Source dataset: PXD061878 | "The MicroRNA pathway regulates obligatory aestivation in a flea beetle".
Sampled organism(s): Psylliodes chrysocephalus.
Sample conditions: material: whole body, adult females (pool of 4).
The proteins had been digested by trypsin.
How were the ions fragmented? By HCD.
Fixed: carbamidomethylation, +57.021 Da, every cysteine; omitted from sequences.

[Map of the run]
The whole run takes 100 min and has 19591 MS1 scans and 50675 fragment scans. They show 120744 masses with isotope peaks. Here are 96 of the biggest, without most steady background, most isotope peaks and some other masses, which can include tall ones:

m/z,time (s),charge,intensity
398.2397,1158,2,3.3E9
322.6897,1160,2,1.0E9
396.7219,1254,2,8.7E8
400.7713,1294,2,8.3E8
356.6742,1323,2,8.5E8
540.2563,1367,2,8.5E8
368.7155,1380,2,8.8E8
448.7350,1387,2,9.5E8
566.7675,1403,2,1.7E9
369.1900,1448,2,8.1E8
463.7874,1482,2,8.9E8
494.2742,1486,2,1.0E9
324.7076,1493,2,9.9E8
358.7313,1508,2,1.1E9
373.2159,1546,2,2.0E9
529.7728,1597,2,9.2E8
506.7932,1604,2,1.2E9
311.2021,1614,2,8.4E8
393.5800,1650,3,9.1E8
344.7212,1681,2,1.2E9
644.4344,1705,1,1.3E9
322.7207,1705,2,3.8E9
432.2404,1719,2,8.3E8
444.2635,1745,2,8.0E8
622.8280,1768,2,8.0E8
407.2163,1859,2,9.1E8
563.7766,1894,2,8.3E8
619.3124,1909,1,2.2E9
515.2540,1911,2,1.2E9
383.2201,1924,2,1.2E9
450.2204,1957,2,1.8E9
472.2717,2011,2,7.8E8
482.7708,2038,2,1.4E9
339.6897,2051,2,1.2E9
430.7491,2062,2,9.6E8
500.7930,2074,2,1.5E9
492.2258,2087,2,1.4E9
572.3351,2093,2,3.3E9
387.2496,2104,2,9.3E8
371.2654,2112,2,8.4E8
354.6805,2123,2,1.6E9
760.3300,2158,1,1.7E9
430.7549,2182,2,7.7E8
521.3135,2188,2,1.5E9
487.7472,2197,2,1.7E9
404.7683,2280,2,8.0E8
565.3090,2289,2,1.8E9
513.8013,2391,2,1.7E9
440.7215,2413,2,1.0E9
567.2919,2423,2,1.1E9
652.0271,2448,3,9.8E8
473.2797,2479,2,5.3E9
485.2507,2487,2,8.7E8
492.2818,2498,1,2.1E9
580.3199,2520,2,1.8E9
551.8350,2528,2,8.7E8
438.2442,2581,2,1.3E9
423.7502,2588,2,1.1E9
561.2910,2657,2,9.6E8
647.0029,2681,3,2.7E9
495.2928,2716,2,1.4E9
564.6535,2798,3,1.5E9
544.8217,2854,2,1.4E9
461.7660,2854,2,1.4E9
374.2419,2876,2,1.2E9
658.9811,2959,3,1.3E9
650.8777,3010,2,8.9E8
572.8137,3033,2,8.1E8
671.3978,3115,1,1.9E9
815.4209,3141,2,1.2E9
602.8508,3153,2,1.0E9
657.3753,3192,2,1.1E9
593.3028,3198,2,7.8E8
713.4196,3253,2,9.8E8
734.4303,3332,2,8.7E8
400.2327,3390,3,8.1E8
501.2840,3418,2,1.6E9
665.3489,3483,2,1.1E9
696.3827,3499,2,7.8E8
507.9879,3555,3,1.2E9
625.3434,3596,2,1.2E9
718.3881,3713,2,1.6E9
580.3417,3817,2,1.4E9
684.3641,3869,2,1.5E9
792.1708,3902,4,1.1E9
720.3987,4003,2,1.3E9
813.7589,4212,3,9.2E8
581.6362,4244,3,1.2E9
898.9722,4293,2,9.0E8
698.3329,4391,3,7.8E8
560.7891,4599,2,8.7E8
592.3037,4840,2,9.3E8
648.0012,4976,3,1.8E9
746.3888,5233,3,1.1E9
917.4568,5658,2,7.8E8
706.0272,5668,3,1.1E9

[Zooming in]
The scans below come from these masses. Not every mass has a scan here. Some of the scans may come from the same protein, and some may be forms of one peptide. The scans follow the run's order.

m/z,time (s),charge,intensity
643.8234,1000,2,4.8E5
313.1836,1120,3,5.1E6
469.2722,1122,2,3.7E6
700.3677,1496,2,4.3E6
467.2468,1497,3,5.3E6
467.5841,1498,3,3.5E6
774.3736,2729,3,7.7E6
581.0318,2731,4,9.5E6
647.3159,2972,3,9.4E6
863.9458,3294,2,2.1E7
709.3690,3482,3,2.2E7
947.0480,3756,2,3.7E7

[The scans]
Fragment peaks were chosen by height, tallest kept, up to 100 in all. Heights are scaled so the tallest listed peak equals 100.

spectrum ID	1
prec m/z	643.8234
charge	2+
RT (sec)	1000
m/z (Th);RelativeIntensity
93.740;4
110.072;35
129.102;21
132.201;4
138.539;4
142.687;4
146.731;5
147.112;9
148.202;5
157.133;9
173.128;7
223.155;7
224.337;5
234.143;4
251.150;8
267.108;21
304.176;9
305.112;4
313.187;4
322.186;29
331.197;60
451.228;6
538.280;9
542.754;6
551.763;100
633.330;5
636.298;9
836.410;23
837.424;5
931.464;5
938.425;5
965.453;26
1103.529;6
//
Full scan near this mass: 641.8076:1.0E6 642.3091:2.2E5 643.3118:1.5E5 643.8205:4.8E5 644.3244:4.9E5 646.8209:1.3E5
Top candidate: AIHETVSSMPSK - firm
Fragment annotation: 110.072 = imm(H); 129.102 = y1-H2O; 147.112 = y1; 157.133 = a2; 223.155 = IH-CO internal; 234.143 = y2; 251.150 = IH internal; 267.108 = HE internal; 304.176 = b3-H2O; 313.187 = y3-H2O; 322.186 = b3; 331.197 = y3; 451.228 = b4; 542.754 = y10-H2O²⁺; 551.763 = y10²⁺; 633.330 = b6-H2O; 636.298 = y6; 836.410 = y8; 938.425 = b9-H2O; 965.453 = y9

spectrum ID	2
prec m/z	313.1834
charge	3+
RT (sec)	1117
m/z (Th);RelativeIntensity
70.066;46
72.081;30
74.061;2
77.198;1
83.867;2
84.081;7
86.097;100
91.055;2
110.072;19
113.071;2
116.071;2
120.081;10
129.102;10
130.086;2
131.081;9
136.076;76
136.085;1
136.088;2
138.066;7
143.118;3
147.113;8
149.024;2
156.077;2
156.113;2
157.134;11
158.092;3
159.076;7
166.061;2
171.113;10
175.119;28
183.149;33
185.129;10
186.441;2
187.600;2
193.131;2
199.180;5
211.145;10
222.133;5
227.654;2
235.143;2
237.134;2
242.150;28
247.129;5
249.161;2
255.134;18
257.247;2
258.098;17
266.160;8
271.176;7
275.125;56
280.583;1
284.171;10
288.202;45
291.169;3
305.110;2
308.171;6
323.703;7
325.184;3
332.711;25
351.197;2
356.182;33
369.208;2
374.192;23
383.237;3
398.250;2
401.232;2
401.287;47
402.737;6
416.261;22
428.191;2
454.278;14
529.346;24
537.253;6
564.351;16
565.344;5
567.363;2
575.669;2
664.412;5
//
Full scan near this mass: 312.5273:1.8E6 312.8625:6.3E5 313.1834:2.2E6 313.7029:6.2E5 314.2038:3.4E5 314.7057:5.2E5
Top candidate: HHVYLLR - firm
Fragment annotation: 72.081 = imm(V); 86.097 = imm(L/I); 110.072 = imm(H); 136.076 = imm(Y); 138.066 = b2²⁺; 158.092 = y1-NH3; 175.119 = y1; 187.600 = b3²⁺; 237.134 = HV internal; 247.129 = a2; 271.176 = y2-NH3; 275.125 = b2; 288.202 = y2; 323.703 = y5-NH3²⁺; 356.182 = b3-H2O; 374.192 = b3; 401.287 = y3; 537.253 = b4; 564.351 = y4

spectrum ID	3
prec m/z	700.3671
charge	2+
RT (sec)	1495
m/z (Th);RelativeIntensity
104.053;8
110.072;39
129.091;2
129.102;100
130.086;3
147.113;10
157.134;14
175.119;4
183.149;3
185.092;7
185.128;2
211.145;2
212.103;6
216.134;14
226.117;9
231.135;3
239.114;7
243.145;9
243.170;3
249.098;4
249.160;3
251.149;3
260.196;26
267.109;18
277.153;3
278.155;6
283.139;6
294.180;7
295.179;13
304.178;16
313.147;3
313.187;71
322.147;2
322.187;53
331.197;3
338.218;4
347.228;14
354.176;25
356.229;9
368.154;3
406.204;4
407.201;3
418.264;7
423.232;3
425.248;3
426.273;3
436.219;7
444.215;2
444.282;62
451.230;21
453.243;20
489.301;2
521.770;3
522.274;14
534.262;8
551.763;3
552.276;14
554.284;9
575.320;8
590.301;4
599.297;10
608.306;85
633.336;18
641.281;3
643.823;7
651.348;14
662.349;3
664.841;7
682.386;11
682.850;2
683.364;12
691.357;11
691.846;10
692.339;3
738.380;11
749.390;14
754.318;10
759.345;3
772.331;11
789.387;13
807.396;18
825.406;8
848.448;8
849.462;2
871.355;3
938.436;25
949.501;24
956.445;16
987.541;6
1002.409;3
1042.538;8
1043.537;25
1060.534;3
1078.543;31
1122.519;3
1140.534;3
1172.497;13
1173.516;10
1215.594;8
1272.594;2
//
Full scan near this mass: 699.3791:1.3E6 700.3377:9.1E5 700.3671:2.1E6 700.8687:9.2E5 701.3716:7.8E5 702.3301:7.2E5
Relative to scan 1, this peptide measures about 113.09 Da heavier. Shared peaks include that scan's b3 and b4. Moved by the same mass: that scan's y1 to 260.196 (y2 here), y2 to 347.228 (y3 here), y3 to 444.282 (y4 here), y6 to 749.390 (y7 here), y8 to 949.501 (y9 here).
Top candidate: AIHETVSSMPSKI - firm
Fragment annotation: 104.053 = imm(M); 110.072 = imm(H); 157.134 = a2; 185.092 = PS internal; 185.128 = b2; 216.134 = SK internal; 239.114 = HE-CO internal; 243.170 = y2-NH3; 249.098 = HE-H2O internal; 251.149 = IH internal; 260.196 = y2; 267.109 = HE internal; 304.178 = b3-H2O; 313.187 = PSK internal; 322.187 = b3; 347.228 = y3; 368.154 = HET internal; 423.232 = a4; 426.273 = y4-H2O; 444.282 = y4; 451.230 = b4; 534.262 = b5-H2O; 552.276 = b5; 575.320 = y5; 599.297 = y11-H2O²⁺; 608.306 = y11²⁺; 633.336 = b6-H2O; 651.348 = b6; 662.349 = y6; 664.841 = y12²⁺; 691.357 = precursor-H2O²⁺; 691.846 = precursor-NH3²⁺; 738.380 = b7; 749.390 = y7; 807.396 = b8-H2O; 825.406 = b8; 848.448 = y8; 938.436 = b9-H2O; 949.501 = y9; 956.445 = b9; 1060.534 = y10-H2O; 1078.543 = y10; 1122.519 = b11-H2O; 1140.534 = b11; 1215.594 = y11

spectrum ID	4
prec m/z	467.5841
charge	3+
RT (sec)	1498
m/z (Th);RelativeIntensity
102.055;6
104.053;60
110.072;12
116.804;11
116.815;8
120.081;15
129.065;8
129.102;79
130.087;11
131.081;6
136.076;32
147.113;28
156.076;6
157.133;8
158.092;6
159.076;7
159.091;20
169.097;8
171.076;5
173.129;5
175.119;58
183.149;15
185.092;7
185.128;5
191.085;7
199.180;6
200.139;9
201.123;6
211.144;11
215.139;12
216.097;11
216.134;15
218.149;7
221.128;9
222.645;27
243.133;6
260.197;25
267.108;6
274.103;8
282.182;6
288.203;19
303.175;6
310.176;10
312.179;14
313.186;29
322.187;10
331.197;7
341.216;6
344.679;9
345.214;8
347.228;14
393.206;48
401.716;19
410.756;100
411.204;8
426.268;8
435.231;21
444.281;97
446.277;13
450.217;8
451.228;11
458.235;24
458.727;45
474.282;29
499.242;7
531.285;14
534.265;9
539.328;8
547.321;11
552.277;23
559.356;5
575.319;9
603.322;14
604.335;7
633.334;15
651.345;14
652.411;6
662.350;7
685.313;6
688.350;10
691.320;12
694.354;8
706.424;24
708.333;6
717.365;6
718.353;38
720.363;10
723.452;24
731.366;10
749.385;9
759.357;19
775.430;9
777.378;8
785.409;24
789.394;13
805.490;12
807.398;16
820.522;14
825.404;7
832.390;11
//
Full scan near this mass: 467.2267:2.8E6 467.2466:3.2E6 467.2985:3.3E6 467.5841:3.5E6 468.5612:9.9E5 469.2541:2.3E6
Top candidate: AIHETVSSMPSKI with an M+1 precursor - good
Fragment annotation: 102.055 = imm(E); 104.053 = imm(M); 110.072 = imm(H); 157.133 = a2; 185.128 = b2; 222.645 = y4²⁺; 260.197 = y2; 313.186 = PSK internal; 322.187 = b3; 347.228 = y3; 426.268 = y4-H2O; 444.281 = y4; 451.228 = b4; 534.265 = b5-H2O; 552.277 = b5; 575.319 = y5; 633.334 = b6-H2O; 651.345 = b6; 662.350 = y6; 720.363 = b7-H2O; 749.385 = y7; 807.398 = b8-H2O; 825.404 = b8

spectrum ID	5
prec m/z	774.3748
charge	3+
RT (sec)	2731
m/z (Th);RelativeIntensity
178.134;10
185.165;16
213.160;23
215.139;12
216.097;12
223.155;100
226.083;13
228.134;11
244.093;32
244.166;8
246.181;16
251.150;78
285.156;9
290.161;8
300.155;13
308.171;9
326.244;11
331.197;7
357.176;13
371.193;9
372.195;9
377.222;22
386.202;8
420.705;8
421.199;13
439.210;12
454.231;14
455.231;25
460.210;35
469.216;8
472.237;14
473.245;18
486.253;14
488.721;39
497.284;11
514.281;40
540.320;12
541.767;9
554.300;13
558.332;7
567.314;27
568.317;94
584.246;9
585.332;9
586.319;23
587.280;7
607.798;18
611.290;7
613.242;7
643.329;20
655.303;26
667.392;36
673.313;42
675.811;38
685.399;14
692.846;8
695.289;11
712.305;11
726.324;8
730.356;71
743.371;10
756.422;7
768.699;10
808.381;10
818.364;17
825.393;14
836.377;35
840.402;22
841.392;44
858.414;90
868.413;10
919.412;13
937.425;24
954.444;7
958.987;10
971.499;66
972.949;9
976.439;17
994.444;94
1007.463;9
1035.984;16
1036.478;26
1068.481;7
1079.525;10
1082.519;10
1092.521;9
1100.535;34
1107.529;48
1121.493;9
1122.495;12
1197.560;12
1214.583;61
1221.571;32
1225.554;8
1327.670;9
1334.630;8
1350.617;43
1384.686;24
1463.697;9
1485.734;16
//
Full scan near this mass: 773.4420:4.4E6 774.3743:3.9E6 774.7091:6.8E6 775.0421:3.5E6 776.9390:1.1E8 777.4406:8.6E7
Top candidate: HIGMFSYTGLNEIQSEHMVK - firm
Fragment annotation: 216.097 = QS internal; 223.155 = a2; 226.083 = NE-H2O internal; 228.134 = LN internal; 244.093 = NE internal; 246.181 = y2; 251.150 = b2; 285.156 = GLN internal; 290.161 = b3-H2O; 308.171 = b3; 357.176 = LNE internal; 371.193 = EIQ internal; 377.222 = y3; 386.202 = TGLN internal; 420.705 = y7-H2O²⁺; 421.199 = b4-H2O; 439.210 = b4; 460.210 = b8-H2O²⁺; 469.216 = b8²⁺; 486.253 = y8²⁺; 488.721 = b9-H2O²⁺; 514.281 = y4; 541.767 = y9-H2O²⁺; 607.798 = y10²⁺; 611.290 = b11²⁺; 643.329 = y5; 655.303 = b6-H2O; 673.313 = b6; 675.811 = b12²⁺; 692.846 = y12²⁺; 730.356 = y6; 743.371 = y13²⁺; 768.699 = precursor-NH3³⁺; 808.381 = a7; 818.364 = b7-H2O; 836.377 = b7; 840.402 = y7-H2O; 841.392 = y7-NH3; 858.414 = y7; 868.413 = y15²⁺; 919.412 = b8-H2O; 937.425 = b8; 971.499 = y8; 972.949 = b17²⁺; 976.439 = b9-H2O; 994.444 = b9; 1035.984 = y18²⁺; 1036.478 = y18²⁺ iso1; 1092.521 = y19²⁺; 1100.535 = y9; 1107.529 = b10; 1197.560 = y10-NH3; 1214.583 = y10; 1221.571 = b11; 1327.670 = y11; 1350.617 = b12; 1384.686 = y12; 1463.697 = b13; 1485.734 = y13

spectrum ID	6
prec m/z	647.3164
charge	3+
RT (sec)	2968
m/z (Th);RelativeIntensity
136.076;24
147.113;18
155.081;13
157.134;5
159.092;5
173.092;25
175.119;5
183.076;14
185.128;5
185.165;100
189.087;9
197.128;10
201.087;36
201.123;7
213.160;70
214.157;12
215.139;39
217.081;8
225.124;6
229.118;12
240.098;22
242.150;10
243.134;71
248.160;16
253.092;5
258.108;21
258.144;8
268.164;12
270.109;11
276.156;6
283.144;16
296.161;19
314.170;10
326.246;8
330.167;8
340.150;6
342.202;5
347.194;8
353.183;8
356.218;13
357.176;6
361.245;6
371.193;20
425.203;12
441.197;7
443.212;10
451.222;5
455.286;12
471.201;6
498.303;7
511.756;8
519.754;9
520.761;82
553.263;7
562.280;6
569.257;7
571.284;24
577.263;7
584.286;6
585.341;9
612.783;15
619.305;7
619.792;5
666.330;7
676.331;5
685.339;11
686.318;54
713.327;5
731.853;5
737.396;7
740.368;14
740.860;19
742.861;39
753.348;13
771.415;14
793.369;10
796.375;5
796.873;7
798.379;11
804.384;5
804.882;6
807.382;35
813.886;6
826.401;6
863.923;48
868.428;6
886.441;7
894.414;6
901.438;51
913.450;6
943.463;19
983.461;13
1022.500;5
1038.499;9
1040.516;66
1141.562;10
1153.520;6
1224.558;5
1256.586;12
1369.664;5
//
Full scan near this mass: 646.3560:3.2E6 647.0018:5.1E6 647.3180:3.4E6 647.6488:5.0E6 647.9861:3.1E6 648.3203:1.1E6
Top candidate: EALEQLDTPGDWSHLTK - firm
Fragment annotation: 147.113 = y1; 159.092 = imm(W); 173.092 = a2; 183.076 = b2-H2O; 201.087 = b2; 248.160 = y2; 270.109 = PGD internal; 296.161 = b3-H2O; 314.170 = b3; 330.167 = LDT internal; 353.183 = LEQ-H2O internal; 357.176 = QLD internal; 361.245 = y3; 371.193 = LEQ internal; 425.203 = b4-H2O; 443.212 = b4; 498.303 = y4; 511.756 = y9-H2O²⁺; 520.761 = y9²⁺; 553.263 = b5-H2O; 562.280 = y10-H2O²⁺; 571.284 = y10²⁺; 585.341 = y5; 619.792 = y11-H2O²⁺; 676.331 = y12-H2O²⁺; 685.339 = y12²⁺; 740.368 = y13-H2O²⁺; 740.860 = y13-NH3²⁺; 771.415 = y6; 804.882 = y14-H2O²⁺; 813.886 = y14²⁺; 868.428 = y7-H2O; 886.441 = y7; 943.463 = y8; 1022.500 = y9-H2O; 1040.516 = y9; 1141.562 = y10; 1256.586 = y11; 1369.664 = y12
Looks chimeric with: LVIEIFADHPGQSGGAAEK/3 at m/z 647.00, with 213.160 = b2; 276.156 = y2; 326.246 = b3; 347.194 = y3; 455.286 = b4; 619.305 = y7; 804.384 = y9; 901.438 = y10; 1038.499 = y11; 1153.520 = y12; 1224.558 = y13

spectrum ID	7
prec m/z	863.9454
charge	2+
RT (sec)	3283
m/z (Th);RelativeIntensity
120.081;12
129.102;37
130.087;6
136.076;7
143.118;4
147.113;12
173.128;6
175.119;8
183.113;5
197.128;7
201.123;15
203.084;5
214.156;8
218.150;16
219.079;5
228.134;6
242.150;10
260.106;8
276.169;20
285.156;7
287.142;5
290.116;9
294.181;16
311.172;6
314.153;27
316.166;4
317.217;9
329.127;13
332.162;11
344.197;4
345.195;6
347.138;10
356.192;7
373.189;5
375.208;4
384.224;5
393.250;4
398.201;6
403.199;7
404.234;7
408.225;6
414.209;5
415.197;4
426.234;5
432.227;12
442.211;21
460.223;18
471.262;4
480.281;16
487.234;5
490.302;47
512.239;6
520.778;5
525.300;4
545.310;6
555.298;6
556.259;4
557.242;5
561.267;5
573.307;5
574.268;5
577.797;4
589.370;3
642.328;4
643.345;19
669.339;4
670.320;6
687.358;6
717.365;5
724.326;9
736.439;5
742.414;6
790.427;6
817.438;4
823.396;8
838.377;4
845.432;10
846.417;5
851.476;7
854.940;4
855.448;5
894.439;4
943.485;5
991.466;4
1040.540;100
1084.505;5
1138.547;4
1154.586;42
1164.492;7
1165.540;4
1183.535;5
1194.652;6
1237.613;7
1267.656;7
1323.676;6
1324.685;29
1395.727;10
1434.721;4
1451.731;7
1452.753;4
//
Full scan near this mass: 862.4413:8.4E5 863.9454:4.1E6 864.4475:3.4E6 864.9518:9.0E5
Top candidate: ISMAGLNPSNVYYVAK - firm
Fragment annotation: 129.102 = y1-H2O; 130.087 = y1-NH3; 136.076 = imm(Y); 147.113 = y1; 173.128 = a2; 183.113 = b2-H2O; 201.123 = b2; 203.084 = MA internal; 218.150 = y2; 219.079 = SM internal; 228.134 = LN internal; 242.150 = AGL internal; 260.106 = MAG internal; 285.156 = GLN internal; 290.116 = SMA internal; 314.153 = b3-H2O; 317.217 = y3; 332.162 = b3; 347.138 = SMAG internal; 356.192 = AGLN internal; 373.189 = MAGL internal; 375.208 = a4; 398.201 = PSNV internal; 403.199 = b4; 432.227 = a5; 442.211 = b5-H2O; 460.223 = b5; 480.281 = y4; 520.778 = y9²⁺; 545.310 = a6; 555.298 = b6-H2O; 561.267 = PSNVY internal; 573.307 = b6; 577.797 = y10²⁺; 643.345 = y5; 669.339 = b7-H2O; 670.320 = b7-NH3; 724.326 = PSNVYY internal; 742.414 = y6; 854.940 = precursor-H2O²⁺; 855.448 = precursor-H2O²⁺ iso1; 943.485 = y8; 1040.540 = y9; 1154.586 = y10; 1267.656 = y11; 1324.685 = y12; 1395.727 = y13
Looks chimeric with: FKQETEIDFVPVFK/2 at m/z 863.96, with 276.169 = b2; 294.181 = y2; 393.250 = y3; 490.302 = y4; 589.370 = y5; 736.439 = y6; 991.466 = b8; 1138.547 = b9; 1237.613 = b10; 1323.676 = y11

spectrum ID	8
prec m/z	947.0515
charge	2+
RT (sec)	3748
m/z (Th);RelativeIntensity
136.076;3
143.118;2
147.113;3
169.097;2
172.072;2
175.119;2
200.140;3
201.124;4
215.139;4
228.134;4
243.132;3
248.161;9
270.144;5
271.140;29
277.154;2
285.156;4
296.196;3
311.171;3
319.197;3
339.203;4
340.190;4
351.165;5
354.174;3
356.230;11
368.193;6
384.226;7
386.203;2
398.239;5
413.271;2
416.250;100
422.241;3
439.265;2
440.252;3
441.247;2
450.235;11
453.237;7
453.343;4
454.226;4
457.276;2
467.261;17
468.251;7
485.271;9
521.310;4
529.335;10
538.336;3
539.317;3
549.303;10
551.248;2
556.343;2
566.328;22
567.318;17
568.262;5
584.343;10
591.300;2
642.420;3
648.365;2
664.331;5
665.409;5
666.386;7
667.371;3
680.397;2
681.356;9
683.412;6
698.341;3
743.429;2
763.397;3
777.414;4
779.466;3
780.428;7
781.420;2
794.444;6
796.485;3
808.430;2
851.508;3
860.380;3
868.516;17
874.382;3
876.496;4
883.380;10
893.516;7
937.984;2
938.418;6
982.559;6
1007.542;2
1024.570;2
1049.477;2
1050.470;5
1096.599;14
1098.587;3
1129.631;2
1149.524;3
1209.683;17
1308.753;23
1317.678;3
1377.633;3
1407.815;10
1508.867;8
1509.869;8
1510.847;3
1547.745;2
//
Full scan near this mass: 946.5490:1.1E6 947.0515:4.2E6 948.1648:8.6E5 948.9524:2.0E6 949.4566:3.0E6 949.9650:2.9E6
Top candidate: VGNLTVVINNPELIPATK with an M+1 precursor - firm
Fragment annotation: 147.113 = y1; 169.097 = PA internal; 172.072 = GN internal; 200.140 = NL-CO internal; 201.124 = TV internal; 215.139 = LT internal; 228.134 = NL internal; 243.132 = EL internal; 248.161 = y2; 270.144 = PAT internal; 271.140 = b3; 285.156 = GNL internal; 319.197 = y3; 356.230 = a4; 384.226 = b4; 386.203 = GNLT internal; 398.239 = y4-H2O; 416.250 = y4; 441.247 = VINN internal; 454.226 = NPEL internal; 457.276 = a5; 467.261 = b5-H2O; 468.251 = b5-NH3; 485.271 = b5; 529.335 = y5; 556.343 = a6; 566.328 = b6-H2O; 567.318 = b6-NH3; 584.343 = b6; 642.420 = y6; 666.386 = b7-NH3; 683.412 = b7; 779.466 = b8-NH3; 796.485 = b8; 868.516 = y8; 893.516 = b9-NH3; 982.559 = y9; 1007.542 = b10-NH3; 1024.570 = b10; 1096.599 = y10; 1209.683 = y11; 1308.753 = y12; 1407.815 = y13; 1508.867 = y14; 1509.869 = y14 iso1

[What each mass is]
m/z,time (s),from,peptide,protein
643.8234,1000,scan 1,AIHETVSSMPSK,Aspartate aminotransferase (A0A9P0CRM2)
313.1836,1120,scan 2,HHVYLLR,Aspartate aminotransferase (A0A9P0CRM2)
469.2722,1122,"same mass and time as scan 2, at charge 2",HHVYLLR,Aspartate aminotransferase (A0A9P0CRM2)
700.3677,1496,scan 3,AIHETVSSMPSKI,Aspartate aminotransferase (A0A9P0CRM2)
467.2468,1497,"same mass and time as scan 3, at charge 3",AIHETVSSMPSKI,Aspartate aminotransferase (A0A9P0CRM2)
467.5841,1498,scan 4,AIHETVSSMPSKI with an M+1 precursor,Aspartate aminotransferase (A0A9P0CRM2)
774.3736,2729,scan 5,HIGMFSYTGLNEIQSEHMVK,Aspartate aminotransferase (A0A9P0CRM2)
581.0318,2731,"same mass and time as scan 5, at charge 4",HIGMFSYTGLNEIQSEHMVK,Aspartate aminotransferase (A0A9P0CRM2)
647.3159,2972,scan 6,EALEQLDTPGDWSHLTK,Aspartate aminotransferase (A0A9P0CRM2)
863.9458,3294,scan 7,ISMAGLNPSNVYYVAK,Aspartate aminotransferase (A0A9P0CRM2)
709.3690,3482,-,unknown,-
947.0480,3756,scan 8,VGNLTVVINNPELIPATK with an M+1 precursor,Aspartate aminotransferase (A0A9P0CRM2)

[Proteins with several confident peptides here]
- Scans 1, 2, 3, 4, 5, 6, 7 and 8: 7 peptides of Aspartate aminotransferase (PSYICH_LOCUS5373, A0A9P0CRM2). These scans cover residues 260-277, 332-368, 370-376 and 380-408 of its 408 residues.